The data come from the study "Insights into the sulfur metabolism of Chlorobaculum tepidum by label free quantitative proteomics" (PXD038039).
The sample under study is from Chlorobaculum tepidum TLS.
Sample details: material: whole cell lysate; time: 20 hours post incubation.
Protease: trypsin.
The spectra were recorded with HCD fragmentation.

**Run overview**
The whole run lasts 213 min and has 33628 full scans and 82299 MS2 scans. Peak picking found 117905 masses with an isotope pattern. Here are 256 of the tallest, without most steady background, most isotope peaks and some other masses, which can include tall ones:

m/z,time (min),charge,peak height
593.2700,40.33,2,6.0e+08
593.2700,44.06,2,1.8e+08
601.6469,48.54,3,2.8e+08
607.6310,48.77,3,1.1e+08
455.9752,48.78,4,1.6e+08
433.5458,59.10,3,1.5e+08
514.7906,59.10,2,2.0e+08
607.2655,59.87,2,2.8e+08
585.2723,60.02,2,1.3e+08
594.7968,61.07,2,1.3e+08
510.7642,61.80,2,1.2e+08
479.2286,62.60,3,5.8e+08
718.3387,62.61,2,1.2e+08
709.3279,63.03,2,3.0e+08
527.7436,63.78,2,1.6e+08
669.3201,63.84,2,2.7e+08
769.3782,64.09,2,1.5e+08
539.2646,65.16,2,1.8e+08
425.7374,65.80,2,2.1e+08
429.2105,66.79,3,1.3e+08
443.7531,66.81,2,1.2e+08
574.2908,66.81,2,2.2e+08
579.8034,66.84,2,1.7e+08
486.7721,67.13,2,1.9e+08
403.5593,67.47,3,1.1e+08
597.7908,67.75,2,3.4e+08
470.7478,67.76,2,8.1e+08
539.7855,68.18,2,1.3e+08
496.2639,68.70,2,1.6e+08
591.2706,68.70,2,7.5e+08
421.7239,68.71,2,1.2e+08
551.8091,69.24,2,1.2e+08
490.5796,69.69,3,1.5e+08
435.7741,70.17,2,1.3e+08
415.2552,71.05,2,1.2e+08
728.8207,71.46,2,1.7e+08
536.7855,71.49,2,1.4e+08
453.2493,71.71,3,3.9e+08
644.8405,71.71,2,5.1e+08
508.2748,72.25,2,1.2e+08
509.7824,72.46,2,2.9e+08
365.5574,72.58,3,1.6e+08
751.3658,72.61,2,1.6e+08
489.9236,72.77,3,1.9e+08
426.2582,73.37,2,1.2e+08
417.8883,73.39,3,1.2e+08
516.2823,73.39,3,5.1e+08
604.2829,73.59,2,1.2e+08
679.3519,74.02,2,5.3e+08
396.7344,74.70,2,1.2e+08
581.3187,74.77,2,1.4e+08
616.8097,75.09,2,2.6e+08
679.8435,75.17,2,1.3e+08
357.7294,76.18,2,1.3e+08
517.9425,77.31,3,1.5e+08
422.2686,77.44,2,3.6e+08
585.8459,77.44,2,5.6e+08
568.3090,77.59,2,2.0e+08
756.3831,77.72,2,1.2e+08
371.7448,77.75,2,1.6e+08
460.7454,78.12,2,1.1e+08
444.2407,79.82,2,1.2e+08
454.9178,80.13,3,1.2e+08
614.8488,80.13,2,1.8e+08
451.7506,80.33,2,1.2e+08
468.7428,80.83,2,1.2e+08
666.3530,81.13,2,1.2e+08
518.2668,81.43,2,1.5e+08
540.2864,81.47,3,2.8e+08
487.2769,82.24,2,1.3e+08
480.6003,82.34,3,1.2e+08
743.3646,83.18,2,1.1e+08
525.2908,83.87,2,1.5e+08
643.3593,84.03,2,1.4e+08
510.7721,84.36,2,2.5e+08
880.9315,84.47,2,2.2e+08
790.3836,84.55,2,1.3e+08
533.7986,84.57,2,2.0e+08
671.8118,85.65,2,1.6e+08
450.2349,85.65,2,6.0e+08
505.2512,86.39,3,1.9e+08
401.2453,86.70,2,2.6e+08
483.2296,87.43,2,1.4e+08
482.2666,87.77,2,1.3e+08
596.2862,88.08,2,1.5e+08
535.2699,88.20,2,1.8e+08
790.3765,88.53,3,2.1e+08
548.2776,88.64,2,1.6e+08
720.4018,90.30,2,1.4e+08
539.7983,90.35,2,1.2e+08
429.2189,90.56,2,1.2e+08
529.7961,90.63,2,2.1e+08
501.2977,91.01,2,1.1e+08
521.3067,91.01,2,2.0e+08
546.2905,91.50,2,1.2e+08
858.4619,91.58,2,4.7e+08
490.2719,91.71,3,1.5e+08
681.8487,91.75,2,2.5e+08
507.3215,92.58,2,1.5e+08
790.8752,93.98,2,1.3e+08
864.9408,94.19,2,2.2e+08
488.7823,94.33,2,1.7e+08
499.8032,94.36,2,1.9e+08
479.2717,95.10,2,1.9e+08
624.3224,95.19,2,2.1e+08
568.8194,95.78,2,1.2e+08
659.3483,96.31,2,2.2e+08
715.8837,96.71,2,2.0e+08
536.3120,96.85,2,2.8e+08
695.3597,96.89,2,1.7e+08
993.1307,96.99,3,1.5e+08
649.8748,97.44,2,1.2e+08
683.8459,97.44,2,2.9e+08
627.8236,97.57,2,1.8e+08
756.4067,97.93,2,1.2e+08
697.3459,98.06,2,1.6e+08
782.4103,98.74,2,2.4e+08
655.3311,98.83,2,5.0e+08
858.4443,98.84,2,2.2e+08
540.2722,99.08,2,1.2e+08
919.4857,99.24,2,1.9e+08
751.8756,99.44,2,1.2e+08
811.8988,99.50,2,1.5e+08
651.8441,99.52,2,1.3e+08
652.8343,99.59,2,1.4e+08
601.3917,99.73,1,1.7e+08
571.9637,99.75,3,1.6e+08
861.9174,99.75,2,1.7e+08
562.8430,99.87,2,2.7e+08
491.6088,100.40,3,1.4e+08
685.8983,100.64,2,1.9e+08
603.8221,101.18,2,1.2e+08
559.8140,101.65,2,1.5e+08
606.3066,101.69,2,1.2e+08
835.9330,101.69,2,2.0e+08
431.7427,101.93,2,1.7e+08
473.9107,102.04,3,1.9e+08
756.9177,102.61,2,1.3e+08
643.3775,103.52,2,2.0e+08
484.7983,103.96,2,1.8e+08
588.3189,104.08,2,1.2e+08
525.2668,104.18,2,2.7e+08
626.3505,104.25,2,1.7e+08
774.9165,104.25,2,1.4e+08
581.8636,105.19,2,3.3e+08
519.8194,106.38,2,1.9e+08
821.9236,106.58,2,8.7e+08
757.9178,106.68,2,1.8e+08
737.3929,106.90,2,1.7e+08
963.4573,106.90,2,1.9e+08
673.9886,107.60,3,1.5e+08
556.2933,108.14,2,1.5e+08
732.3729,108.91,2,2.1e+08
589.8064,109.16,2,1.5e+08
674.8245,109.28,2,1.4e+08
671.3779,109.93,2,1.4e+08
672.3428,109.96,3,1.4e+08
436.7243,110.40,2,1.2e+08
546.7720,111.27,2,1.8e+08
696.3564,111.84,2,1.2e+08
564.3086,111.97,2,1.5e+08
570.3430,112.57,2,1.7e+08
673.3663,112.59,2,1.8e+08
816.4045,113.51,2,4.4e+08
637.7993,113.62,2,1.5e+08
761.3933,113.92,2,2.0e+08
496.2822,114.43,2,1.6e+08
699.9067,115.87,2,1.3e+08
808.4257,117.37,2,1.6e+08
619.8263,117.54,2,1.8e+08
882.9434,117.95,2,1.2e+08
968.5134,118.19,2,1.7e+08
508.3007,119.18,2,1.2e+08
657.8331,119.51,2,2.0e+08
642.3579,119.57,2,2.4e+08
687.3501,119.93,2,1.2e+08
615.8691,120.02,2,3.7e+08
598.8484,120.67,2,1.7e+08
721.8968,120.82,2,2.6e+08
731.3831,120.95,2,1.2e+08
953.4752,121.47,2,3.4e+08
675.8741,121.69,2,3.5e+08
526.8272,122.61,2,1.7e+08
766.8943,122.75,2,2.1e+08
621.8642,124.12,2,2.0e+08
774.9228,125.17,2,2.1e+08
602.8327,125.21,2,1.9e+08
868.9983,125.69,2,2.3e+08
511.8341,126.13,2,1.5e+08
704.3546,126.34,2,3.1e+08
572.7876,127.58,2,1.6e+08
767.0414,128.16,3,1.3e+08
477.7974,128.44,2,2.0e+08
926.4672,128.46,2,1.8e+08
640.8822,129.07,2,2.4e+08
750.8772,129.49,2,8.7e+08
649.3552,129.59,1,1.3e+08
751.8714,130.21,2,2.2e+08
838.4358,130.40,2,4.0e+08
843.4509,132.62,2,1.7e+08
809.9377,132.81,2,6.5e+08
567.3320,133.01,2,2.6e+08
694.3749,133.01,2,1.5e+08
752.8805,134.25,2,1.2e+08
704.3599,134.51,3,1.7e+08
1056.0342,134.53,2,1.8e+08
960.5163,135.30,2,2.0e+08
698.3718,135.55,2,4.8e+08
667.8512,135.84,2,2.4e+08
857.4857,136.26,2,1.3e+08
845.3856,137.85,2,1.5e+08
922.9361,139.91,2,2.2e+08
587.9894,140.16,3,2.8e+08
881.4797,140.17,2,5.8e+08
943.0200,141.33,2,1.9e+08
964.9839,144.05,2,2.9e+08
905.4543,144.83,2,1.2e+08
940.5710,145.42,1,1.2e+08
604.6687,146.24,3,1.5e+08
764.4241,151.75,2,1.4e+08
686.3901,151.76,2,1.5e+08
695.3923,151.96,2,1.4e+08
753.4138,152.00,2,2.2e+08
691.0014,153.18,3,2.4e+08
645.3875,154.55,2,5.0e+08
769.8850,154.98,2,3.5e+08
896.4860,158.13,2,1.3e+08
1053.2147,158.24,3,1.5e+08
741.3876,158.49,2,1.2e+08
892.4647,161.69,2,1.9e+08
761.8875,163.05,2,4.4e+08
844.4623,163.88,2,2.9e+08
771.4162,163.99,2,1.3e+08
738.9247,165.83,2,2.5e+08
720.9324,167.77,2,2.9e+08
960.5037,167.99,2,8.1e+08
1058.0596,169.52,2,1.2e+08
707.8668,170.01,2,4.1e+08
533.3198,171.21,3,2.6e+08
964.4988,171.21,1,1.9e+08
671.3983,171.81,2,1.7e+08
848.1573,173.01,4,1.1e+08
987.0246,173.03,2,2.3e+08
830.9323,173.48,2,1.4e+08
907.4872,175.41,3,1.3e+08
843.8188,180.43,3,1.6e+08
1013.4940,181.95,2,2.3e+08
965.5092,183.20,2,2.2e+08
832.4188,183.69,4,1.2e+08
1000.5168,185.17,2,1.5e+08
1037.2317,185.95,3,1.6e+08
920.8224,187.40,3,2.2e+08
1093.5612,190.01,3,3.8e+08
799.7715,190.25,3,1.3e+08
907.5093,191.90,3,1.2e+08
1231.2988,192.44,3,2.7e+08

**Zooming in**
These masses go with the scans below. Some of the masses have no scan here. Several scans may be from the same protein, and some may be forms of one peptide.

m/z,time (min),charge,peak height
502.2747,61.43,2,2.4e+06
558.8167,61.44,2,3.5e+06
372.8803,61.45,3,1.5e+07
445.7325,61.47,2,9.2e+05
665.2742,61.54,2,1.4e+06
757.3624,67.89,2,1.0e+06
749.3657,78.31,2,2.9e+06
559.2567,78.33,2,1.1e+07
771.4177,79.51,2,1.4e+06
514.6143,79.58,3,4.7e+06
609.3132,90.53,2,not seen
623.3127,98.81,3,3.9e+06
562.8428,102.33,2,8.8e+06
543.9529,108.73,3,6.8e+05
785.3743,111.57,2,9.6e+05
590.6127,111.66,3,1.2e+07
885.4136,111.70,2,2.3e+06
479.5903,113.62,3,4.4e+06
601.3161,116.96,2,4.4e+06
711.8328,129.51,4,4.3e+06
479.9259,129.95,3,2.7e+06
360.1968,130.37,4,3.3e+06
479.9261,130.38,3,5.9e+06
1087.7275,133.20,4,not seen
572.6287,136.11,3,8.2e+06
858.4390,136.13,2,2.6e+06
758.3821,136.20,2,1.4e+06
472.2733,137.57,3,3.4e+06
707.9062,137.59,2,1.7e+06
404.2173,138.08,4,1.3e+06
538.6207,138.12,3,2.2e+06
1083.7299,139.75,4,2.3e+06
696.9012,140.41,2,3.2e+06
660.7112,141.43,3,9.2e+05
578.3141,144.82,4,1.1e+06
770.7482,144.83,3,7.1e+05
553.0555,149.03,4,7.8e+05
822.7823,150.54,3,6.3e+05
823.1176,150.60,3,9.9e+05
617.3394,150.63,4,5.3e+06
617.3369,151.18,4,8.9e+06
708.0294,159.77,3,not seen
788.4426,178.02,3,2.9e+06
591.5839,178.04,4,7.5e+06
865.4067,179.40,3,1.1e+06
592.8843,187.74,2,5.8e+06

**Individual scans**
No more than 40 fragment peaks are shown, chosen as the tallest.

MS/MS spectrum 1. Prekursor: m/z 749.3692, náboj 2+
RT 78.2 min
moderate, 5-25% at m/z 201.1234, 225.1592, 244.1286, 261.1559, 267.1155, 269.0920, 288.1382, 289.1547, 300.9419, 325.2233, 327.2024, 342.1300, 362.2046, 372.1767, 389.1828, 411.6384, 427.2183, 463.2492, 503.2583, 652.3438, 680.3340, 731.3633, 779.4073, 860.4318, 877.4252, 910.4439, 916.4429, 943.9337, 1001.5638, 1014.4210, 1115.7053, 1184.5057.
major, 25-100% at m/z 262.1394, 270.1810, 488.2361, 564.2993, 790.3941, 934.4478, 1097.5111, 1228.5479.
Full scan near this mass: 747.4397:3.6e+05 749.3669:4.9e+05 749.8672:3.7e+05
Fragment matches: 244.1286: y3-NH3; 261.1559: y3; 270.1810: b3; 288.1382: internal GVM; 362.2046: y4; 463.2492: y5; 564.2993: y6; 790.3941: y8; 877.4252: y9; 916.4429: y10-H2O; 1097.5111: y11; 1228.5479: y12
What it could be:
  IGVMYGSPETTTGGK | 0.99
From: Protein RecA (recA, O52393)

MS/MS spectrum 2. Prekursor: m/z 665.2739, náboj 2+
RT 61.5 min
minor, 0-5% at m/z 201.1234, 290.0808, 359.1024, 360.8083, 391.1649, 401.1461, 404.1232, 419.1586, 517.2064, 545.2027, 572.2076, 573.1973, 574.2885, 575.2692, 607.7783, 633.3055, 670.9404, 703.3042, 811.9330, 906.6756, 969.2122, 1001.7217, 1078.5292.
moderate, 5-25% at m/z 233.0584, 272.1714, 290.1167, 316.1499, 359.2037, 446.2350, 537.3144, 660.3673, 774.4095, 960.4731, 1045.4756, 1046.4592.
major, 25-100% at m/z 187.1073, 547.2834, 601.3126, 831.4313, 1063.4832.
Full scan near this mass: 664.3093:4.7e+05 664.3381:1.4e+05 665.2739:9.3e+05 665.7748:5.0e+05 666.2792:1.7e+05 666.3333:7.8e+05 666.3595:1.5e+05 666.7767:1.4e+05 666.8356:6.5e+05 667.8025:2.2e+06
Fragment matches: -
What it could be: no confident match

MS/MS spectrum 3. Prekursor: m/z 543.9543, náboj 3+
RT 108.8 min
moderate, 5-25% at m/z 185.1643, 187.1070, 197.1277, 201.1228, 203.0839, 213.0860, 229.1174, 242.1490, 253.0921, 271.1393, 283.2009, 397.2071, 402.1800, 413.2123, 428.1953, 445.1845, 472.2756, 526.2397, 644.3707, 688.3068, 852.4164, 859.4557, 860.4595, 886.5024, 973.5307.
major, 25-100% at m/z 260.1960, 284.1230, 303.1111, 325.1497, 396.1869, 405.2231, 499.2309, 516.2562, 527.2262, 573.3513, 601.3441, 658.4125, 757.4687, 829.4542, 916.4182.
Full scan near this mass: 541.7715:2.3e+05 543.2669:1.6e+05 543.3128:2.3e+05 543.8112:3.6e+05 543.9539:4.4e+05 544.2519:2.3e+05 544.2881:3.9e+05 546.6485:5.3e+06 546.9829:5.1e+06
Fragment matches: 271.1393: y4++; 405.2231: b3; 527.2262: internal LM(ox)EH; 573.3513: a5; 601.3441: b5; 688.3068: y5; 829.4542: b7; 852.4164: y7-CH4SO; 916.4182: y7
What it could be:
  TRFPVIDLM(ox)EHQK | 0.99
From: CTP synthase (pyrG, P59040)

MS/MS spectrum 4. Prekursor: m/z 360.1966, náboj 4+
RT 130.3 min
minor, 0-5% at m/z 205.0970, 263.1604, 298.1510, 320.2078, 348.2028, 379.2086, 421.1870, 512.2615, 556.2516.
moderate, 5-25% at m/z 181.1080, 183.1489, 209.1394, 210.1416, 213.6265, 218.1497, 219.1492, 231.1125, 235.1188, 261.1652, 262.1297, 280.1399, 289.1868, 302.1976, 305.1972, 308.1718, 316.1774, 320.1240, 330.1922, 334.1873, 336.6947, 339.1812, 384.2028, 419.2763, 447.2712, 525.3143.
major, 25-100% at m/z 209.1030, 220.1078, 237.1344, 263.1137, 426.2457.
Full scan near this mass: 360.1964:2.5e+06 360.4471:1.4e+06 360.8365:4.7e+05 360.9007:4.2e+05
Fragment matches: 181.1080: internal HA-CO; 205.0970: internal GF; 209.1030: internal HA; 209.1394: a2; 213.6265: y4++; 218.1497: y2; 235.1188: internal HP; 237.1344: b2; 263.1604: y5++; 280.1399: internal HAA; 289.1868: y3; 308.1718: internal VHA; 316.1774: b3-H2O; 320.1240: internal FDG; 334.1873: b3; 336.6947: y6++; 348.2028: internal HPL; 379.2086: internal VHAA; 384.2028: internal FVH; 419.2763: a4; 426.2457: y4; 447.2712: b4; 525.3143: y5
What it could be:
  VHPLFDGFVHAAK | 0.99
From: CTP synthase (pyrG, P59040)

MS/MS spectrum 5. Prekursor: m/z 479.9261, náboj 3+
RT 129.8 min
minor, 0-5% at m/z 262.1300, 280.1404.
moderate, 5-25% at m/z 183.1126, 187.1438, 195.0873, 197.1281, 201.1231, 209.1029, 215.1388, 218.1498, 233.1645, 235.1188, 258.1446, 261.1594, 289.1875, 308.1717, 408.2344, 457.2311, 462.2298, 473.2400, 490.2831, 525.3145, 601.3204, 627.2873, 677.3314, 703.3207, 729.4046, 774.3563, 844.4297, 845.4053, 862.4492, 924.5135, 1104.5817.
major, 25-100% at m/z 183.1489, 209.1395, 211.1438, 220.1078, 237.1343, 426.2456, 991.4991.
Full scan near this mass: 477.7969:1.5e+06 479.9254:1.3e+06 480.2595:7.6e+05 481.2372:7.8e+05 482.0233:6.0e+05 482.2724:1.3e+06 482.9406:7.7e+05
The same neutral mass as scan 4, at another charge. The peaks in common include scan 4's b2, y2, y3, y4 and y5.
Fragment matches: 183.1489: internal PL-CO; 201.1231: y2-NH3; 209.1029: internal HA; 209.1395: a2; 211.1438: internal PL; 218.1498: y2; 233.1645: internal LF-CO; 235.1188: internal HP; 237.1343: b2; 261.1594: internal LF; 280.1404: internal HAA; 289.1875: y3; 308.1717: internal VHA; 408.2344: y4-H2O; 426.2456: y4; 457.2311: b8++; 473.2400: internal PLFD; 525.3145: y5; 601.3204: y11++; 677.3314: internal PLFDGF; 729.4046: y7; 844.4297: y8; 991.4991: y9; 1104.5817: y10
What it could be:
  VHPLFDGFVHAAK | 0.99
From: CTP synthase (pyrG, P59040)

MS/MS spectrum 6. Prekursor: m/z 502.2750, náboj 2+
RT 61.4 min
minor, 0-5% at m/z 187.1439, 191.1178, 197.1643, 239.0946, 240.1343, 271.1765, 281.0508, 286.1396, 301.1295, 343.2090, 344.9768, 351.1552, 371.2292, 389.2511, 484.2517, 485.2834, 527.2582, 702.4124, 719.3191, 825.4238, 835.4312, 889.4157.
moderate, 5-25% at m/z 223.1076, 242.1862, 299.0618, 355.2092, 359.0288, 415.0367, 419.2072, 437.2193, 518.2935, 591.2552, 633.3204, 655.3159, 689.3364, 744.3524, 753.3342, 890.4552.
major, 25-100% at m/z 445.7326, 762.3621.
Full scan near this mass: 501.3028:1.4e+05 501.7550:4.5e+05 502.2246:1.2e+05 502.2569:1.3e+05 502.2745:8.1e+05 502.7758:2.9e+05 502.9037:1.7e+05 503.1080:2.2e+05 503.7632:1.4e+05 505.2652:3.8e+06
Fragment matches: 242.1862: b2; 271.1765: y2-NH3; 371.2292: b3; 389.2511: y3; 437.2193: y7-NH3++; 445.7326: y7++; 518.2935: y4; 633.3204: y5; 744.3524: y6-H2O; 762.3621: y6; 890.4552: y7
What it could be:
  LKEDETLR | 0.99
From: Protein RecA (recA, O52393)

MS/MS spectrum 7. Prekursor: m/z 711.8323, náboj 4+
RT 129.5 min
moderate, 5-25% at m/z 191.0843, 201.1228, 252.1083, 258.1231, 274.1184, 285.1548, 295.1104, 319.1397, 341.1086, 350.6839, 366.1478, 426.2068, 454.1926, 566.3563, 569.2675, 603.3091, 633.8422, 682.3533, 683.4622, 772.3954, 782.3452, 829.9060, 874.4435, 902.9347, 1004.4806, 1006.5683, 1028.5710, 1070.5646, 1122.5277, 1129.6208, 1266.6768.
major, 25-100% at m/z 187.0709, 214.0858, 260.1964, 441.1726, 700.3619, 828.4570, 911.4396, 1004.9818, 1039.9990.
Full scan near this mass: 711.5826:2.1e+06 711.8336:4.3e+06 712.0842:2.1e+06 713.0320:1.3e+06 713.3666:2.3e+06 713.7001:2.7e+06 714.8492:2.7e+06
Fragment matches: -
What it could be: no peptide assigned
A peptide near this m/z would explain some peaks: GEIGNFM(ox)AWYDYNHTTVKPGGNDIK (4+), giving 187.0709: b2; 260.1964: y2; 603.3091: y6; 700.3619: y7; 828.4570: y8; 1028.5710: y10; 1129.6208: y11; 1266.6768: y12

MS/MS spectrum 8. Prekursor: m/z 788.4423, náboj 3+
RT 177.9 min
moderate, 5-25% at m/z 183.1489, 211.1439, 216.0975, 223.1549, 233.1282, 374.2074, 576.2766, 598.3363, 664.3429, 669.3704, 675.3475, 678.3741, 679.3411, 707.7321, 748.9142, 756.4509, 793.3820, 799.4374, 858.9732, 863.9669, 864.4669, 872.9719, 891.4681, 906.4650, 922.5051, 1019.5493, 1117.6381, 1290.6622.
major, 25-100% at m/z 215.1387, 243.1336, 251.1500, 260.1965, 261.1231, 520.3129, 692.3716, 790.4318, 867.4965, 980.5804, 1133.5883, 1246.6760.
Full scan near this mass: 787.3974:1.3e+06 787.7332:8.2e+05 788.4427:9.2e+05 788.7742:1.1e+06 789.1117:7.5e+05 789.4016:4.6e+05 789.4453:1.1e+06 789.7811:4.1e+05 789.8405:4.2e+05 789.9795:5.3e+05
Fragment matches: 215.1387: a2; 223.1549: internal IH-CO; 233.1282: internal PY-CO; 243.1336: b2; 251.1500: internal IH; 260.1965: y2; 261.1231: internal PY; 374.2074: internal PYI; 520.3129: y4; 679.3411: b6; 692.3716: b12++; 707.7321: y18+++; 748.9142: b13++; 790.4318: b14-H2O++; 793.3820: b7; 799.4374: b14++; 863.9669: b15-H2O++; 864.4669: b15-H2O++ isotope; 867.4965: y7; 872.9719: b15++; 906.4650: b8; 922.5051: b16++; 980.5804: y8; 1019.5493: b9; 1117.6381: y9; 1133.5883: b10; 1246.6760: b11
What it could be:
  LELGEHNLLNIHLTFVPYIK | 0.99
From: CTP synthase (pyrG, P59040)

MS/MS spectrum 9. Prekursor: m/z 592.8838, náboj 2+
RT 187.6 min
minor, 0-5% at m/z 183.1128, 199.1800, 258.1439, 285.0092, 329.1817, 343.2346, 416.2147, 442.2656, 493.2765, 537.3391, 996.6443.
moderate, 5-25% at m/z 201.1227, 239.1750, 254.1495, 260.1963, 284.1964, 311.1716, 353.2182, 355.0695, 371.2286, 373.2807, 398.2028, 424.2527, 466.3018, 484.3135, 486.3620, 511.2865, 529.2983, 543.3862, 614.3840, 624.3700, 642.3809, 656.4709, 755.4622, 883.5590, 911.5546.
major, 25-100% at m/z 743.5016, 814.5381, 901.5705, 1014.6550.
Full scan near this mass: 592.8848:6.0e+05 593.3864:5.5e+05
Fragment matches: 183.1128: internal LS-H2O; 201.1227: internal LS; 258.1439: internal SLG; 260.1963: y2; 284.1964: b3; 329.1817: internal ASLG; 343.2346: a4; 353.2182: b4-H2O; 371.2286: b4; 373.2807: y3; 424.2527: b5-H2O; 442.2656: b5; 486.3620: y4; 511.2865: b6-H2O; 529.2983: b6; 543.3862: y5; 614.3840: a7; 624.3700: b7-H2O; 642.3809: b7; 656.4709: y6; 743.5016: y7; 814.5381: y8; 883.5590: y9-H2O; 901.5705: y9; 996.6443: y10-H2O; 1014.6550: y10
What it could be:
  GILSASLGLLLK | 0.99
From: CTP synthase (pyrG, P59040)

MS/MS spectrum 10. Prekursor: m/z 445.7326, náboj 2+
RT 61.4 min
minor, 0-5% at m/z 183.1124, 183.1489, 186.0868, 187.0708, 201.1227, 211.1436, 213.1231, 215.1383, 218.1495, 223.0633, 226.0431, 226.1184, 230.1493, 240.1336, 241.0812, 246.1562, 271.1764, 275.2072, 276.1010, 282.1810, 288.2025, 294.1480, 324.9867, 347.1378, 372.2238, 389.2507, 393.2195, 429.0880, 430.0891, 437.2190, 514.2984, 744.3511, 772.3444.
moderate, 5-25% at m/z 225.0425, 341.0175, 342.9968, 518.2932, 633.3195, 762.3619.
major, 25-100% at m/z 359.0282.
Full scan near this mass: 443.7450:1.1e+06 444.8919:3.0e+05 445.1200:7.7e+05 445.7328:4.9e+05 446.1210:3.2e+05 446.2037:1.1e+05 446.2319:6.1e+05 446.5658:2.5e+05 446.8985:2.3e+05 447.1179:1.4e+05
Relative to scan 6, the neutral mass is about 113.08 Da lighter. Shared peaks include scan 6's y3, y4, y5 and y6.
Fragment matches: 230.1493: a2; 240.1336: b2-H2O; 271.1764: y2-NH3; 288.2025: y2; 372.2238: y3-NH3; 389.2507: y3; 437.2190: precursor-NH3++; 518.2932: y4; 633.3195: y5; 744.3511: y6-H2O; 762.3619: y6
What it could be:
  KEDETLR | 0.99
From: Protein RecA (recA, O52393)

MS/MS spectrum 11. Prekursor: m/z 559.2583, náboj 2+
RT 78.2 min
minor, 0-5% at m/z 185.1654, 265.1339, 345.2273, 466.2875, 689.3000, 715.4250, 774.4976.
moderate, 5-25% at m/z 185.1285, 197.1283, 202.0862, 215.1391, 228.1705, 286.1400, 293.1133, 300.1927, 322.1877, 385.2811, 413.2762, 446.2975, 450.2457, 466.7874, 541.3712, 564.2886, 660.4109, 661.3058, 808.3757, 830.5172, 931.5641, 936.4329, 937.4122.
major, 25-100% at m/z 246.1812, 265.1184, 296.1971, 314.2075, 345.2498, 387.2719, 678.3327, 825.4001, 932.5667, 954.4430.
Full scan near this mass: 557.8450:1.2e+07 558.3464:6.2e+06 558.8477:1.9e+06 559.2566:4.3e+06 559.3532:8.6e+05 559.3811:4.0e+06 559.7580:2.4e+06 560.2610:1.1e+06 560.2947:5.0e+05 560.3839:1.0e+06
Fragment matches: 265.1184: a2; 293.1133: b2; 322.1877: y2; 450.2457: y3; 564.2886: y4; 661.3058: y5-NH3; 678.3327: y5; 808.3757: y6-NH3; 825.4001: y6; 936.4329: y7-H2O; 937.4122: y7-NH3; 954.4430: y7
What it could be:
  YEFNNQFR | 0.99
From: CTP synthase (pyrG, P59040)

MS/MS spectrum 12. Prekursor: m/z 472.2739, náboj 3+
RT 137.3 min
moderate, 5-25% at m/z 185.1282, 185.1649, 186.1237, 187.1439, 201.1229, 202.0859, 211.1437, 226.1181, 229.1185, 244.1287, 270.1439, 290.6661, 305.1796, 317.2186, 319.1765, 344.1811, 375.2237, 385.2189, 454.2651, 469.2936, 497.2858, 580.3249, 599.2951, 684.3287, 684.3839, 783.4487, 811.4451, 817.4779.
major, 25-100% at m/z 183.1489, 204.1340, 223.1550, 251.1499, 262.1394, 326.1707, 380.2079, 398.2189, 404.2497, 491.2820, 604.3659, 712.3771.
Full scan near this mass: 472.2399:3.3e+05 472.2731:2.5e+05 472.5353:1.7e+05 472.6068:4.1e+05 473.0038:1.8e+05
Fragment matches: 186.1237: y2-H2O; 201.1229: internal VT; 204.1340: y2; 223.1550: a2; 251.1499: b2; 290.6661: b5-H2O++; 317.2186: y3; 319.1765: b6-H2O++; 380.2079: b3-H2O; 398.2189: b3; 404.2497: y4; 469.2936: a4; 491.2820: y5; 497.2858: b4; 580.3249: b5-H2O; 604.3659: y6; 684.3839: a7; 712.3771: b7; 783.4487: a8; 811.4451: b8; 817.4779: y9
What it could be:
  HIFVTGGVISSLGK | 0.99
From: CTP synthase (pyrG, P59040)

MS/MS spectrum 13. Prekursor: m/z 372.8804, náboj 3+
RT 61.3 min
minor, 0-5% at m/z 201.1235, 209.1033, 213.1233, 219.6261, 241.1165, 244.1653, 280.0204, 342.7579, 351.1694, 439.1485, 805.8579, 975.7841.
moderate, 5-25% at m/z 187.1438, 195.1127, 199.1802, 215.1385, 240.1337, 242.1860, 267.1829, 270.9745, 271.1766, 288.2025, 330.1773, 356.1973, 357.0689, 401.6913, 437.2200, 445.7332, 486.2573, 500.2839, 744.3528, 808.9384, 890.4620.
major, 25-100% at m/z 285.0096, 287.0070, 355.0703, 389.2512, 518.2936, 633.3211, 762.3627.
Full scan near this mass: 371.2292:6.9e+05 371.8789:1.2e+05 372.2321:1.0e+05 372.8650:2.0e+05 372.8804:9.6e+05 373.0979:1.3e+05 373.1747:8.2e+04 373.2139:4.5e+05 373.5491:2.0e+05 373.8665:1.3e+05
Compared with scan 6, this peptide measures about 113.08 Da heavier. The two peak together, so the shorter may have broken off the longer in the ion source. The peaks in common include that scan's y3, y4, y5, y6, y7 and y7++.
Fragment matches: 187.1438: internal TL-CO; 199.1802: a2; 215.1385: internal TL; 242.1860: internal LK; 271.1766: y2-NH3; 288.2025: y2; 389.2512: y3; 437.2200: y7-NH3++; 445.7332: y7++; 486.2573: internal LKED; 500.2839: y4-H2O; 518.2936: y4; 633.3211: y5; 744.3528: y6-H2O; 762.3627: y6; 890.4620: y7
What it could be:
  LLKEDETLR | 0.99
From: Protein RecA (recA, O52393)

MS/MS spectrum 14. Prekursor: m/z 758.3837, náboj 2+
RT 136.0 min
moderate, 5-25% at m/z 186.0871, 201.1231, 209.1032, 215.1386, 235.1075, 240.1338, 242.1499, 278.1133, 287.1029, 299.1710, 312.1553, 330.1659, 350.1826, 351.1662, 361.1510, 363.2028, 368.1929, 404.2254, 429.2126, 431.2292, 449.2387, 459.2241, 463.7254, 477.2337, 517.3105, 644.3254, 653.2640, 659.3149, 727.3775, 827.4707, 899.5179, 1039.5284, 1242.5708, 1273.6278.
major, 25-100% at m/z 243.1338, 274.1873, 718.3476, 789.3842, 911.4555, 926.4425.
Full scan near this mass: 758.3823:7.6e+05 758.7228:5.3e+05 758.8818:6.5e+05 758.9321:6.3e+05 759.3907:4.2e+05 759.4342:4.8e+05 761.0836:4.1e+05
Fragment matches: 209.1032: internal HA; 215.1386: a2; 235.1075: internal SF; 243.1338: b2; 274.1873: y2; 312.1553: b3-H2O; 330.1659: b3; 351.1662: y7-NH3++; 449.2387: a4; 459.2241: b4-H2O; 463.7254: y9++; 477.2337: b4; 718.3476: y7; 727.3775: b6; 789.3842: y8; 926.4425: y9; 1039.5284: y10; 1242.5708: b12; 1273.6278: y12
What it could be:
  IESFIHAGASNDVR | 0.99
From: CTP synthase (pyrG, P59040)

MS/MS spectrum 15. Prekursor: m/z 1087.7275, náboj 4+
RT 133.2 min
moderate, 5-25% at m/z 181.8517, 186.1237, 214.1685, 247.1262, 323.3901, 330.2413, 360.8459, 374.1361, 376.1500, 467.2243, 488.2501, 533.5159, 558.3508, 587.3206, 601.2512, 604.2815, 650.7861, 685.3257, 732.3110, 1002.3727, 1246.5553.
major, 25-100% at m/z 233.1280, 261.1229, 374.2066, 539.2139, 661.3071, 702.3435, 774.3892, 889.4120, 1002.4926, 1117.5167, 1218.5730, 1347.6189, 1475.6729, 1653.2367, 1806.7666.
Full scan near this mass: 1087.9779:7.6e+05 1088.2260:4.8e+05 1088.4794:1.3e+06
Fragment matches: 233.1280: internal PY-CO; 261.1229: internal PY; 374.2066: internal PYI; 376.1500: b3; 467.2243: y3; 488.2501: internal PYIN; 539.2139: b4; 587.3206: internal PYINV; 604.2815: y4; 661.3071: y5; 702.3435: internal PYINVD; 774.3892: y6; 889.4120: y7; 1002.4926: y8; 1117.5167: y9; 1218.5730: y10; 1347.6189: y11; 1475.6729: y13; 1806.7666: y16
What it could be:
  YDPYINVDPGTM(ox)SPYQHGEVYVTDDGAETDLDLGHYER | 0.90
From: CTP synthase (pyrG, P59040)

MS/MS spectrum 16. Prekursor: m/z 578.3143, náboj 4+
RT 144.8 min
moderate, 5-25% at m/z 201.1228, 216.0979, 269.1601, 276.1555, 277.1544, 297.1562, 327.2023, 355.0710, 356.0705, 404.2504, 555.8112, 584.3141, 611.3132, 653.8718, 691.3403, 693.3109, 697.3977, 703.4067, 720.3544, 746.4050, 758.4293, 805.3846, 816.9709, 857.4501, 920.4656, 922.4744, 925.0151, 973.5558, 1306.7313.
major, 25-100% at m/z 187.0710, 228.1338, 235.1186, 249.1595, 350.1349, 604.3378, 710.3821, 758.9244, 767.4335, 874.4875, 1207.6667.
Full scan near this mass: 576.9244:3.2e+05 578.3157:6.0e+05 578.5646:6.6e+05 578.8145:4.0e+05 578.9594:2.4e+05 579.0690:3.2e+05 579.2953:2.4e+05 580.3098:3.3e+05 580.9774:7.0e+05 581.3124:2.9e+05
Fragment matches: 187.0710: b2; 201.1228: internal TV; 216.0979: internal GGT; 228.1338: internal VQ; 235.1186: internal PH; 249.1595: internal YL-CO; 276.1555: y2; 277.1544: internal YL; 327.2023: internal VQV; 350.1349: b3; 404.2504: y3; 555.8112: y9++; 604.3378: y10++; 653.8718: y11++; 691.3403: internal PHVIDE; 703.4067: y12++; 758.4293: y13-H2O++; 758.9244: y13-NH3++; 767.4335: y13++; 816.9709: y14++; 874.4875: y7; 973.5558: y8; 1207.6667: y10; 1306.7313: y11
What it could be:
  GEYLGGTVQVVPHVIDEIKEK | 0.99
From: CTP synthase (pyrG, P59040)
Probably mixed in: RQAIDLITVSEELSR (3+), giving 584.3141: b5; 697.3977: b6; 720.3544: y6; 920.4656: y8

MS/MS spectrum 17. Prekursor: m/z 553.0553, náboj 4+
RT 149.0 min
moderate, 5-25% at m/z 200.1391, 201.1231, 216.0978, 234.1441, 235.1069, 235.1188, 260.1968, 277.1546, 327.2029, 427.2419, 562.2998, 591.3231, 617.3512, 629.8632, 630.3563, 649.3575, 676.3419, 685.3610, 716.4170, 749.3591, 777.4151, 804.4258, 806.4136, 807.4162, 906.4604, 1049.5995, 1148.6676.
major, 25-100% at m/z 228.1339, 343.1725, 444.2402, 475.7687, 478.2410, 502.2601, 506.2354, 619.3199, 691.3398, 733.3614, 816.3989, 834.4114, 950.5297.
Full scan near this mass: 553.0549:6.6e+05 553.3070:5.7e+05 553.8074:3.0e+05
Fragment matches: 200.1391: internal VQ-CO; 201.1231: internal TV; 216.0978: internal GGT; 228.1339: internal VQ; 235.1188: internal PH; 260.1968: y2; 277.1546: internal YL; 327.2029: internal VQV; 343.1725: b3; 427.2419: y7++; 475.7687: y8++; 478.2410: a4; 506.2354: b4; 562.2998: internal PHVID; 591.3231: a5; 617.3512: y5; 619.3199: b5; 629.8632: y11-H2O++; 630.3563: y11-NH3++; 676.3419: b6; 691.3398: internal PHVIDE; 716.4170: y6; 733.3614: b7; 806.4136: a8; 807.4162: a8 isotope; 816.3989: b8-H2O; 834.4114: b8; 950.5297: y8; 1049.5995: y9; 1148.6676: y10
What it could be:
  RGEYLGGTVQVVPHVIDEIK | 0.99
From: CTP synthase (pyrG, P59040)

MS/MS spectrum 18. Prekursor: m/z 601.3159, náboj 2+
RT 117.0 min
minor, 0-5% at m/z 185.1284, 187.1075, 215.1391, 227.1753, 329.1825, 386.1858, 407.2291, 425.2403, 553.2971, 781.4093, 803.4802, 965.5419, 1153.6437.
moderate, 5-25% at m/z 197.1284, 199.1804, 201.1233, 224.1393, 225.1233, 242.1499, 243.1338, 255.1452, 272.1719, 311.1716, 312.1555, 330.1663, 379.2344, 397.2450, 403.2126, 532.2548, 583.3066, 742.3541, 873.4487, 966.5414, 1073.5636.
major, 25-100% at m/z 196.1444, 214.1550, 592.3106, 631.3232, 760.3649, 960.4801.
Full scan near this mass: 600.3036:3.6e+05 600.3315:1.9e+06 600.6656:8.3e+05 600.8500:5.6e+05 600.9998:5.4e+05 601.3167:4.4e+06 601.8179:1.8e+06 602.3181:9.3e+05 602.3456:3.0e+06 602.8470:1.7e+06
Fragment matches: 201.1233: internal LS; 214.1550: a2; 215.1391: internal LE-CO; 224.1393: b2-H2O; 225.1233: b2-NH3; 242.1499: b2; 243.1338: internal LE; 255.1452: y2-NH3; 272.1719: y2; 311.1716: b3-H2O; 312.1555: b3-NH3; 329.1825: b3; 330.1663: internal SLE; 386.1858: y3-NH3; 403.2126: y3; 425.2403: b4-NH3; 532.2548: y4; 553.2971: b5-H2O; 592.3106: precursor-H2O++; 631.3232: y5; 742.3541: y6-H2O; 760.3649: y6; 781.4093: b7-H2O; 873.4487: y7; 960.4801: y8; 1073.5636: y9
What it could be:
  QLSLEVEMPR | 0.99
From: CTP synthase (pyrG, P59040)

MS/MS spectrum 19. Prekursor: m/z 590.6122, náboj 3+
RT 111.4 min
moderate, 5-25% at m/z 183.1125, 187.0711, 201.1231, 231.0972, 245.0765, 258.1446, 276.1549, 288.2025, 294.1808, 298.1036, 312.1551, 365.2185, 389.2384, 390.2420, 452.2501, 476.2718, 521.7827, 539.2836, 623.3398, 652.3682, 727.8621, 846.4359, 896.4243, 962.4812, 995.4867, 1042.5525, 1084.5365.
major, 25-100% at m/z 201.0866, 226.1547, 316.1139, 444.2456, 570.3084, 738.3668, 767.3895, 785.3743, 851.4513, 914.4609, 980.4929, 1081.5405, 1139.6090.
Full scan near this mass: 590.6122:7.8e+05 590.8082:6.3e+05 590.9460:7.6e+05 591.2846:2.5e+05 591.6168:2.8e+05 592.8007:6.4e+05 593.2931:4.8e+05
Fragment matches: 183.1125: y3++; 187.0711: internal DA; 201.0866: b2; 226.1547: internal PK; 245.0765: internal ED; 294.1808: y2; 298.1036: b3-H2O; 316.1139: b3; 365.2185: y3; 452.2501: y4; 521.7827: y9++; 539.2836: y5; 570.3084: y10++; 652.3682: y6; 727.8621: y13++; 767.3895: y7; 785.3743: y14++; 914.4609: y8; 1042.5525: y9; 1139.6090: y10
What it could be:
  AEDAEDPKFDISSAFK | 0.99
From: CTP synthase (pyrG, P59040)
Probably mixed in: VTELDFSLEK (2+), giving 201.1231: b2; 276.1549: y2; 389.2384: y3; 476.2718: y4; 623.3398: y5; 738.3668: y6; 851.4513: y7; 980.4929: y8; 1081.5405: y9

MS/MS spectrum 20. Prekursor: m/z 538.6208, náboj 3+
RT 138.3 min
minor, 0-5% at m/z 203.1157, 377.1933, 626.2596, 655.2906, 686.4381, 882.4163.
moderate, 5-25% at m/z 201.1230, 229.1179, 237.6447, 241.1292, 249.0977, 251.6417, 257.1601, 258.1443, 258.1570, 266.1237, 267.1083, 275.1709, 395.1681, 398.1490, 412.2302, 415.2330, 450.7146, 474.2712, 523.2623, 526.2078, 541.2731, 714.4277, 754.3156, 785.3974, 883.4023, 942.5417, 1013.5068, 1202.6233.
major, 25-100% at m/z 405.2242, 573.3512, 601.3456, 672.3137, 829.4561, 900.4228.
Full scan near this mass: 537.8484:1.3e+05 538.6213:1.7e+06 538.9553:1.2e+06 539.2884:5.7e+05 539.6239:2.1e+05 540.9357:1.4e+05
Compared with scan 3, this peptide measures about 16.00 Da lighter. The peaks in common include that scan's b3, b5 and b7. Moved by the same mass: that scan's y5 to 672.3137, y7 to 900.4228.
Fragment matches: 201.1230: internal ID-CO; 203.1157: b3++; 229.1179: internal ID; 241.1292: b2-NH3; 249.0977: internal EH-H2O; 251.6417: b4++; 257.1601: y2-H2O; 258.1443: y2-NH3; 258.1570: b2; 266.1237: internal HQ; 267.1083: internal EH; 275.1709: y2; 395.1681: internal EHQ; 398.1490: internal MEH; 405.2242: b3; 412.2302: y3; 415.2330: b7++; 450.7146: y7++; 523.2623: y4-H2O; 526.2078: internal MEHQ; 541.2731: y4; 573.3512: a5; 601.3456: b5; 655.2906: y5-NH3; 672.3137: y5; 686.4381: a6; 714.4277: b6; 785.3974: y6; 829.4561: b7; 882.4163: y7-H2O; 883.4023: y7-NH3; 900.4228: y7; 942.5417: b8; 1013.5068: y8; 1202.6233: b10
What it could be:
  TRFPVIDLMEHQK | 0.99
From: CTP synthase (pyrG, P59040)

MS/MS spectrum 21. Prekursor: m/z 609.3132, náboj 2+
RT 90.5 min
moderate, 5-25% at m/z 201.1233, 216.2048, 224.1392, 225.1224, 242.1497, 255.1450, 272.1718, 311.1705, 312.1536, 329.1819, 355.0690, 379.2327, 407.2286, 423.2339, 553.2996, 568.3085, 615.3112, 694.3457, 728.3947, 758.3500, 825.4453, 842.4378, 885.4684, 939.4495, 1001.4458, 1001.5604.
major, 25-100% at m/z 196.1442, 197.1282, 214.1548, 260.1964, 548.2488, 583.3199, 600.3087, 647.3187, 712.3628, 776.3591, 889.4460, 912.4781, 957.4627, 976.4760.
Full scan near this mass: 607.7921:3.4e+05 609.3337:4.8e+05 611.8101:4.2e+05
Relative to scan 18, the neutral mass is about 15.99 Da heavier. Shared peaks include scan 18's b2, b3 and y2. Shifted by that mass: that scan's y4 to 548.2488, y5 to 647.3187, y6 to 776.3591, y7 to 889.4460, y8 to 976.4760.
Fragment matches: 201.1233: internal LS; 214.1548: a2; 224.1392: b2-H2O; 225.1224: b2-NH3; 242.1497: b2; 255.1450: y2-NH3; 272.1718: y2; 311.1705: b3-H2O; 312.1536: b3-NH3; 329.1819: b3; 548.2488: y4; 553.2996: b5-H2O; 583.3199: y5-CH4SO; 600.3087: precursor-H2O++; 647.3187: y5; 712.3628: y6-CH4SO; 758.3500: y6-H2O; 776.3591: y6; 825.4453: y7-CH4SO; 889.4460: y7; 912.4781: y8-CH4SO; 976.4760: y8
What it could be:
  QLSLEVEM(ox)PR | 0.99
From: CTP synthase (pyrG, P59040)

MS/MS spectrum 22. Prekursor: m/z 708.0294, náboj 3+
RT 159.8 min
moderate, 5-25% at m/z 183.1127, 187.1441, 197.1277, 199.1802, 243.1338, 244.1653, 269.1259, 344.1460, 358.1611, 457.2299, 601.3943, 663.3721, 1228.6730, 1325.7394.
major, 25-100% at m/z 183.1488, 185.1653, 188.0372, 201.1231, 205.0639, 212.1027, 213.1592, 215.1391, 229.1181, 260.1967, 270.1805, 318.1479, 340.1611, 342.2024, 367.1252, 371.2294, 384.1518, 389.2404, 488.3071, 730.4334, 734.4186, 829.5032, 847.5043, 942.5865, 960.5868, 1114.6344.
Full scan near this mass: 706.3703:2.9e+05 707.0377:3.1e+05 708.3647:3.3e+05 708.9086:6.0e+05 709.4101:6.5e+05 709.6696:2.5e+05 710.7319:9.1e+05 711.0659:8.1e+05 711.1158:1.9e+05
Fragment matches: 185.1653: internal LV-CO; 201.1231: internal DL-CO; 205.0639: b2; 212.1027: internal PN; 213.1592: internal LV; 215.1391: internal EI-CO; 229.1181: internal DL; 243.1338: internal EI; 260.1967: y2; 269.1259: internal PNG; 318.1479: b3; 342.2024: internal LVE; 371.2294: y3-H2O; 384.1518: internal PNGD; 389.2404: y3; 457.2299: internal DLVE; 488.3071: y4; 601.3943: y5; 663.3721: y12++; 730.4334: y6; 829.5032: y7; 942.5865: y8; 1114.6344: y10; 1228.6730: y11; 1325.7394: y12
What it could be:
  GM(ox)IFSGTSPNGDLVEIVELK | 0.99
From: CTP synthase (pyrG, P59040)

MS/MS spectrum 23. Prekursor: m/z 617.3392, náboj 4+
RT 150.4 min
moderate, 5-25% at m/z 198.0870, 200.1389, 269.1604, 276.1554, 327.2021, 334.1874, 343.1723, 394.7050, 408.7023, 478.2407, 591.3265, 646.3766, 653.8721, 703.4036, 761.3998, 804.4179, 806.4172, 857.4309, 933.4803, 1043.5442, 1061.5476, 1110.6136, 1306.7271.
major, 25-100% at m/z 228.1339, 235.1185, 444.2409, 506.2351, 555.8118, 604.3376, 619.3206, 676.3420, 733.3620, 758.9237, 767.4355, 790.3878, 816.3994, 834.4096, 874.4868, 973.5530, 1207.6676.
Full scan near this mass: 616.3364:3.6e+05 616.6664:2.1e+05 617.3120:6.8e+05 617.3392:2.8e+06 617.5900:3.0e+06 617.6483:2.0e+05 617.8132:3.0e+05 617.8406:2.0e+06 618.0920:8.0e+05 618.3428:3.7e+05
Compared with scan 16, this peptide measures about 156.10 Da heavier. Recurring here: that scan's y8, y9++, y10, y10++, y11, y11++, y12++ and y13++. Moved by the same mass: scan 16's b2 to 343.1723 (b3 here), b3 to 506.2351 (b4 here).
Fragment matches: 200.1389: internal VQ-CO; 228.1339: internal VQ; 235.1185: internal PH; 276.1554: y2; 327.2021: internal VQV; 334.1874: internal VPH; 343.1723: b3; 408.7023: b8-H2O++; 478.2407: a4; 506.2351: b4; 555.8118: y9++; 591.3265: a5; 604.3376: y10++; 619.3206: b5; 646.3766: y5; 653.8721: y11++; 676.3420: b6; 703.4036: y12++; 733.3620: b7; 758.9237: y13-NH3++; 761.3998: y6; 767.4355: y13++; 806.4172: a8; 816.3994: b8-H2O; 834.4096: b8; 874.4868: y7; 933.4803: b9; 973.5530: y8; 1110.6136: y9; 1207.6676: y10; 1306.7271: y11
What it could be:
  RGEYLGGTVQVVPHVIDEIKEK | 0.99
From: CTP synthase (pyrG, P59040)

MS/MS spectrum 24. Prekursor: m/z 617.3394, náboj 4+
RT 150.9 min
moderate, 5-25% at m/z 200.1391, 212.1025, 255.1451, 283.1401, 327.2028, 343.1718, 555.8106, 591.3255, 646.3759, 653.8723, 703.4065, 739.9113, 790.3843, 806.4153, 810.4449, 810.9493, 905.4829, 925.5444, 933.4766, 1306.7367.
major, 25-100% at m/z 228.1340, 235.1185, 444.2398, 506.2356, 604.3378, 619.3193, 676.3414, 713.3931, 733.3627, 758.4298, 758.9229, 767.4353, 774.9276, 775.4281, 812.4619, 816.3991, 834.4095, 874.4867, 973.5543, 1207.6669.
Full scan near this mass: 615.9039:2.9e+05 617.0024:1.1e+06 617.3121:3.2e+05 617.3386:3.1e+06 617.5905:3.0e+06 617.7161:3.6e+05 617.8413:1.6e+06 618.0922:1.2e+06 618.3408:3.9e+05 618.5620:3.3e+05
The same precursor as scan 23. Shared peaks include scan 23's y8, y9++, y10, y10++, y11, y11++, y12++ and y13++.
Fragment matches: 200.1391: internal VQ-CO; 228.1340: internal VQ; 235.1185: internal PH; 327.2028: internal VQV; 343.1718: b3; 506.2356: b4; 555.8106: y9++; 591.3255: a5; 604.3378: y10++; 619.3193: b5; 646.3759: y5; 653.8723: y11++; 676.3414: b6; 703.4065: y12++; 733.3627: b7; 758.4298: y13-H2O++; 758.9229: y13-NH3++; 767.4353: y13++; 806.4153: a8; 816.3991: b8-H2O; 834.4095: b8; 874.4867: y7; 905.4829: a9; 933.4766: b9; 973.5543: y8; 1207.6669: y10; 1306.7367: y11
What it could be:
  RGEYLGGTVQVVPHVIDEIKEK | 0.99
From: CTP synthase (pyrG, P59040)

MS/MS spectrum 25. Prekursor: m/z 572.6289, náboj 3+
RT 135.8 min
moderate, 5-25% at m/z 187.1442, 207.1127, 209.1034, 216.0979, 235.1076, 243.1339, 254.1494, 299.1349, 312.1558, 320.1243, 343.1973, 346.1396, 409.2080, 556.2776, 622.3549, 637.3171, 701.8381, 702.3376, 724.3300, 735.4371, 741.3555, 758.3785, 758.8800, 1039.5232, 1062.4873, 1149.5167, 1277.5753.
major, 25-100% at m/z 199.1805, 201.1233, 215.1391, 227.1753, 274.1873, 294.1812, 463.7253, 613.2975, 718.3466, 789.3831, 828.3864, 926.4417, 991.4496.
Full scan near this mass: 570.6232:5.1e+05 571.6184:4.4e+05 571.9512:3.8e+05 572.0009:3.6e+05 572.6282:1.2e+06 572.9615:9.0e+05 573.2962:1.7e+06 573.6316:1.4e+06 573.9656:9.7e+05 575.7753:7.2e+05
Relative to scan 14, this peptide measures about 200.11 Da heavier. Recurring here: scan 14's y2, y7, y8, y9, y9++ and y10.
Fragment matches: 201.1233: b2; 216.0979: internal GAS; 274.1873: y2; 463.7253: y9++; 637.3171: y12++; 701.8381: y13++; 702.3376: y13++ isotope; 718.3466: y7; 758.3785: y14++; 789.3831: y8; 926.4417: y9; 1039.5232: y10
What it could be:
  SIIESFIHAGASNDVR | 0.99
From: CTP synthase (pyrG, P59040)

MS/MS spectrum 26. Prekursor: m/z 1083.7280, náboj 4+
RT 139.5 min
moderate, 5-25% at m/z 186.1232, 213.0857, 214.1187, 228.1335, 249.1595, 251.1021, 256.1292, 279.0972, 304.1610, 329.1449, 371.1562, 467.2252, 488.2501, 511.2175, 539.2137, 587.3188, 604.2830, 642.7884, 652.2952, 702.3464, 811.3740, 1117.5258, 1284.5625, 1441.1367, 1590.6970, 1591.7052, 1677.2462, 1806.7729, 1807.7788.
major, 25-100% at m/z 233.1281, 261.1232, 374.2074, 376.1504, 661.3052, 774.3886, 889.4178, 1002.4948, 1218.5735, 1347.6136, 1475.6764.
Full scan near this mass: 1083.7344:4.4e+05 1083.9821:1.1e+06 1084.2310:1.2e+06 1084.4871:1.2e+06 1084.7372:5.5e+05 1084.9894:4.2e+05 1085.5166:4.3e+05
Relative to scan 15, this peptide measures about 16.00 Da lighter. Shared peaks include that scan's y6, y7, y8, y9, y10, y11, y13 and y16.
Fragment matches: 186.1232: internal NV-CO; 213.0857: internal DP; 214.1187: internal NV; 228.1335: internal IN; 233.1281: internal PY-CO; 251.1021: a2; 256.1292: internal PGT; 261.1232: internal PY; 279.0972: b2; 304.1610: y2; 329.1449: internal NVD; 371.1562: internal DPGT; 374.2074: internal PYI; 376.1504: b3; 467.2252: y3; 488.2501: internal PYIN; 511.2175: a4; 539.2137: b4; 587.3188: internal PYINV; 604.2830: y4; 652.2952: b5; 661.3052: y5; 702.3464: internal PYINVD; 774.3886: y6; 889.4178: y7; 1002.4948: y8; 1117.5258: y9; 1218.5735: y10; 1347.6136: y11; 1475.6764: y13; 1590.6970: y14; 1591.7052: y14 isotope; 1806.7729: y16; 1807.7788: y16 isotope
What it could be:
  YDPYINVDPGTMSPYQHGEVYVTDDGAETDLDLGHYER | 0.90
From: CTP synthase (pyrG, P59040)

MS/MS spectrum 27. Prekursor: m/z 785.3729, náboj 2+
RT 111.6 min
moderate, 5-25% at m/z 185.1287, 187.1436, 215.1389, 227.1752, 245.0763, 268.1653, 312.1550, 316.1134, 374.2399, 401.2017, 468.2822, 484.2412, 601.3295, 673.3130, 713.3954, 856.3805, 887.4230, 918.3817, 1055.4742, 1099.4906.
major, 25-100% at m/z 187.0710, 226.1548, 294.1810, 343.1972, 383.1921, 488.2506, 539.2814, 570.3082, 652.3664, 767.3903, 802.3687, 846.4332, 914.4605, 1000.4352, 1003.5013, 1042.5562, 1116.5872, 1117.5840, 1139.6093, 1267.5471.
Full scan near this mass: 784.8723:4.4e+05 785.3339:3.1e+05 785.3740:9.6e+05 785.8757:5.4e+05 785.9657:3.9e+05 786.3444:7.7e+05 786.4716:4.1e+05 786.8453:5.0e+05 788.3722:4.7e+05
Against scan 19, this peptide measures about 200.08 Da lighter. Shared peaks include scan 19's y2, y5, y6, y7, y8, y9, y10 and y10++.
Fragment matches: 187.0710: b2; 294.1810: y2; 316.1134: b3; 488.2506: internal DPKF; 539.2814: y5; 570.3082: y10++; 601.3295: internal PKFDI; 652.3664: y6; 767.3903: y7; 914.4605: y8; 918.3817: b8; 1042.5562: y9; 1139.6093: y10
What it could be:
  DAEDPKFDISSAFK | 0.99
From: CTP synthase (pyrG, P59040)

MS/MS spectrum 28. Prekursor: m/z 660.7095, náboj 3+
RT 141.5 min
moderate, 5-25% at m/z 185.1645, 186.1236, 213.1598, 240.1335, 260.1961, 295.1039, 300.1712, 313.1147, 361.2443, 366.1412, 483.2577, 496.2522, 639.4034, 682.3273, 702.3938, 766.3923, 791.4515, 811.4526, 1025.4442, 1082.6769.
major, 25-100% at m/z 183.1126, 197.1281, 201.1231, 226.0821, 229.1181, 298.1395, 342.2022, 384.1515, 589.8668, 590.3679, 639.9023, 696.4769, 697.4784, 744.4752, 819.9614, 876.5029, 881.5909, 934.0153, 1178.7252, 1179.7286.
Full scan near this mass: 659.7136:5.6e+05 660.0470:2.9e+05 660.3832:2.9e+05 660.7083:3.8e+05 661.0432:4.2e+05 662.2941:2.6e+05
Fragment matches: 201.1231: a2; 229.1181: b2; 260.1961: y2; 342.2022: b3; 361.2443: y3; 791.4515: y14++; 811.4526: y15-NH3++; 819.9614: y15++; 876.5029: y16++; 934.0153: y17++
What it could be:
  IDIGSLRPEPNLNSLTLK | 0.90
From: Uncharacterized protein (CT1449, Q8KCH2)

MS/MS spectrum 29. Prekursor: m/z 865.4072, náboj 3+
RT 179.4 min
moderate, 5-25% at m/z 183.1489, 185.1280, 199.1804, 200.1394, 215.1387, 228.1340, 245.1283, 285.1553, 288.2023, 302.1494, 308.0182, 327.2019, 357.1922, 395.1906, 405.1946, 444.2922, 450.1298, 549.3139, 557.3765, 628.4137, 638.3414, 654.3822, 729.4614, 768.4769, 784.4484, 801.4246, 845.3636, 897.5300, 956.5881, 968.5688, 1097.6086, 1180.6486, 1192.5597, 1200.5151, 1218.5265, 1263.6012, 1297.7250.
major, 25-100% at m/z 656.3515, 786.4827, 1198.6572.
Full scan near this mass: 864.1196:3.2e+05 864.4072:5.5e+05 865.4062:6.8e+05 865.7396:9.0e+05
Fragment matches: -
What it could be: no peptide assigned

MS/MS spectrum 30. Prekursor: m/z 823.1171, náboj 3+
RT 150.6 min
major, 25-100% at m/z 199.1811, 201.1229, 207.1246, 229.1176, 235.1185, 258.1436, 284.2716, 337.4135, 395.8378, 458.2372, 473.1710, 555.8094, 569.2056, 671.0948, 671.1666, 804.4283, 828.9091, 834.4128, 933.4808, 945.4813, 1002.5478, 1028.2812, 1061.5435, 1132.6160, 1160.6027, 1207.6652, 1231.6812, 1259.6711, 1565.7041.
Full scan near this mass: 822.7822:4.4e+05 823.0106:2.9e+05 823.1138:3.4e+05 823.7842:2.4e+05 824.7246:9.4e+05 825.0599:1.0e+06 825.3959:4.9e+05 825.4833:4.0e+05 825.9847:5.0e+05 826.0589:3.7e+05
Fragment matches: 258.1436: y2-H2O; 458.2372: b9-H2O++; 555.8094: y9++; 834.4128: b8; 933.4808: b9; 1061.5435: b10; 1160.6027: b11; 1207.6652: y10; 1231.6812: a12; 1259.6711: b12
What it could be:
  RGEYLGGTVQVVPHVIDEIKEK isolated at M+1 | 0.90
From: CTP synthase (pyrG, P59040)

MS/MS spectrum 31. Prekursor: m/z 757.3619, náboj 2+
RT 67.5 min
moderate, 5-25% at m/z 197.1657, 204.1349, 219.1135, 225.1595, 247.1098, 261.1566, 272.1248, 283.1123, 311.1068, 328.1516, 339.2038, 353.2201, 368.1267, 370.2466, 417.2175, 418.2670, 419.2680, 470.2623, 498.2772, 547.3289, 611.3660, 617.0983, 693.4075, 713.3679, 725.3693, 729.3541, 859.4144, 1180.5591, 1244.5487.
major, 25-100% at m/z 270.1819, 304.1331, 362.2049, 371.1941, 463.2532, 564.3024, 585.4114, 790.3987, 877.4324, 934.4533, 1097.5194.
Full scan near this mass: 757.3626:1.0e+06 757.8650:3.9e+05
Relative to scan 1, the neutral mass is about 15.99 Da heavier. Recurring here: scan 1's b3, y3, y4, y5, y6, y8, y9 and y11. Shifted by that mass: scan 1's y12 to 1244.5487.
Fragment matches: 204.1349: y2; 247.1098: internal VM(ox); 261.1566: y3; 270.1819: b3; 283.1123: internal M(ox)Y-CO; 304.1331: internal GVM(ox); 311.1068: internal M(ox)Y; 328.1516: internal PET; 353.2201: b4-CH4SO; 362.2049: y4; 368.1267: internal M(ox)YG; 417.2175: b4; 463.2532: y5; 564.3024: y6; 725.3693: precursor-CH4SO++; 790.3987: y8; 859.4144: y9-H2O; 877.4324: y9; 934.4533: y10; 1097.5194: y11; 1180.5591: y12-CH4SO; 1244.5487: y12
What it could be:
  IGVM(ox)YGSPETTTGGK | 0.99
From: Protein RecA (recA, O52393)

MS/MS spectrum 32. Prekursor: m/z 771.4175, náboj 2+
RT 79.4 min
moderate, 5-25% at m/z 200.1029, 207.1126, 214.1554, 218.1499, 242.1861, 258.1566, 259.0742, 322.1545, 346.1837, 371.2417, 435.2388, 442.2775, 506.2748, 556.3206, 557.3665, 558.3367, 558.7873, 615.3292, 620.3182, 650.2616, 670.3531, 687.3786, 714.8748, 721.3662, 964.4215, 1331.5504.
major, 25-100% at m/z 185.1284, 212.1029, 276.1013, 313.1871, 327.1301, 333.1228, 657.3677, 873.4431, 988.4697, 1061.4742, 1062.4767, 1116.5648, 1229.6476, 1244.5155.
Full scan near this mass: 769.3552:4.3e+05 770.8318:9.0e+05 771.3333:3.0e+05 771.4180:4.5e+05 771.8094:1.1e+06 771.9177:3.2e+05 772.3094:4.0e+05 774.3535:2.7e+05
Fragment matches: 185.1284: b2; 200.1029: internal AQ; 242.1861: internal IK; 313.1871: b3; 346.1837: y3; 558.3367: y5; 558.7873: y10++; 615.3292: y11++; 670.3531: y6-NH3; 687.3786: y6; 714.8748: y13++; 873.4431: y8; 988.4697: y9; 1116.5648: y10; 1229.6476: y11
What it could be:
  IAQIKDGEELVGNR | 0.99
From: Protein RecA (recA, O52393)
Probably mixed in: M(ox)QGFPGSGISDDDAK (2+), giving 218.1499: y2; 276.1013: b2; 333.1228: b3; 650.2616: y6; 964.4215: y10; 1061.4742: y11

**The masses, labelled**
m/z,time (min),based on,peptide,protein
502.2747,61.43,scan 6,LKEDETLR,recA
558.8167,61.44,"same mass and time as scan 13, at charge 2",LLKEDETLR,recA
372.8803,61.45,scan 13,LLKEDETLR,recA
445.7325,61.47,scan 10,KEDETLR,recA
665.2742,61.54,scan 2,not assigned,-
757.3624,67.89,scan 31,IGVM(ox)YGSPETTTGGK,recA
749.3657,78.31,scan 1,IGVMYGSPETTTGGK,recA
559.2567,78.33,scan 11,YEFNNQFR,pyrG
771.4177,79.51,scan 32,IAQIKDGEELVGNR,recA
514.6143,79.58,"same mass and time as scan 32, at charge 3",IAQIKDGEELVGNR,recA
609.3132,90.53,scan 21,QLSLEVEM(ox)PR,pyrG
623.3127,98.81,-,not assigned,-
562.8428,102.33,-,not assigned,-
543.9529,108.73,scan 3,TRFPVIDLM(ox)EHQK,pyrG
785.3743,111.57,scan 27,DAEDPKFDISSAFK,pyrG
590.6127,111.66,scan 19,AEDAEDPKFDISSAFK,pyrG
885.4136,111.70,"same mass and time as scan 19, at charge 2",AEDAEDPKFDISSAFK,pyrG
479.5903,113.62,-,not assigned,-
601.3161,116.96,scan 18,QLSLEVEMPR,pyrG
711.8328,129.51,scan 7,not assigned,-
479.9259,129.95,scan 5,VHPLFDGFVHAAK,pyrG
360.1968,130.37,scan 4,VHPLFDGFVHAAK,pyrG
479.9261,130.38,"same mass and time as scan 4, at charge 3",VHPLFDGFVHAAK,pyrG
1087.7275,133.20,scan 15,YDPYINVDPGTM(ox)SPYQHGEVYVTDDGAETDLDLGHYER,pyrG
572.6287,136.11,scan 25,SIIESFIHAGASNDVR,pyrG
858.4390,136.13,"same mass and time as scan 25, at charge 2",SIIESFIHAGASNDVR,pyrG
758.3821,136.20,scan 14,IESFIHAGASNDVR,pyrG
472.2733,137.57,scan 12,HIFVTGGVISSLGK,pyrG
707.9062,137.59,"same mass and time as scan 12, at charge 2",HIFVTGGVISSLGK,pyrG
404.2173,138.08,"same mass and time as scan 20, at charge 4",TRFPVIDLMEHQK,pyrG
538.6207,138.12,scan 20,TRFPVIDLMEHQK,pyrG
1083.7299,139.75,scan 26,YDPYINVDPGTMSPYQHGEVYVTDDGAETDLDLGHYER,pyrG
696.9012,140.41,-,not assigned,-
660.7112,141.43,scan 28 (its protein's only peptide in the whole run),IDIGSLRPEPNLNSLTLK,Uncharacterized protein (Q8KCH2) (rests on one peptide)
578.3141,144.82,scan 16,GEYLGGTVQVVPHVIDEIKEK,pyrG
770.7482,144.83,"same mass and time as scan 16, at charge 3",GEYLGGTVQVVPHVIDEIKEK,pyrG
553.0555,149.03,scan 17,RGEYLGGTVQVVPHVIDEIK,pyrG
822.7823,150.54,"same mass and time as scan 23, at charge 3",RGEYLGGTVQVVPHVIDEIKEK,pyrG
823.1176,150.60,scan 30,RGEYLGGTVQVVPHVIDEIKEK isolated at M+1,pyrG
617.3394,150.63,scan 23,RGEYLGGTVQVVPHVIDEIKEK,pyrG
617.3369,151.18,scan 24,RGEYLGGTVQVVPHVIDEIKEK,pyrG
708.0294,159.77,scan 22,GM(ox)IFSGTSPNGDLVEIVELK,pyrG
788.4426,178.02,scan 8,LELGEHNLLNIHLTFVPYIK,pyrG
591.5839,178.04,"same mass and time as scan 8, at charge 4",LELGEHNLLNIHLTFVPYIK,pyrG
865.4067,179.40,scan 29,not assigned,-
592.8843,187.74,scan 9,GILSASLGLLLK,pyrG

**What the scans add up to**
- Scans 1, 6, 10, 13, 31 and 32: 5 peptides of Protein RecA (recA, O52393). These scans cover residues 212-226, 241-254 and 321-329 of its 346 residues.
- Scans 3, 4, 5, 8, 9, 11, 12, 14, 15, 16, 17, 18, 19, 20, 21, 22, 23, 24, 25, 26, 27 and 30: 16 peptides of CTP synthase (pyrG, P59040). These scans cover residues 9-34, 45-82, 109-130, 168-187, 315-330, 338-353, 419-431, 472-479, 486-505, 526-538 and 546-555 of its 565 residues.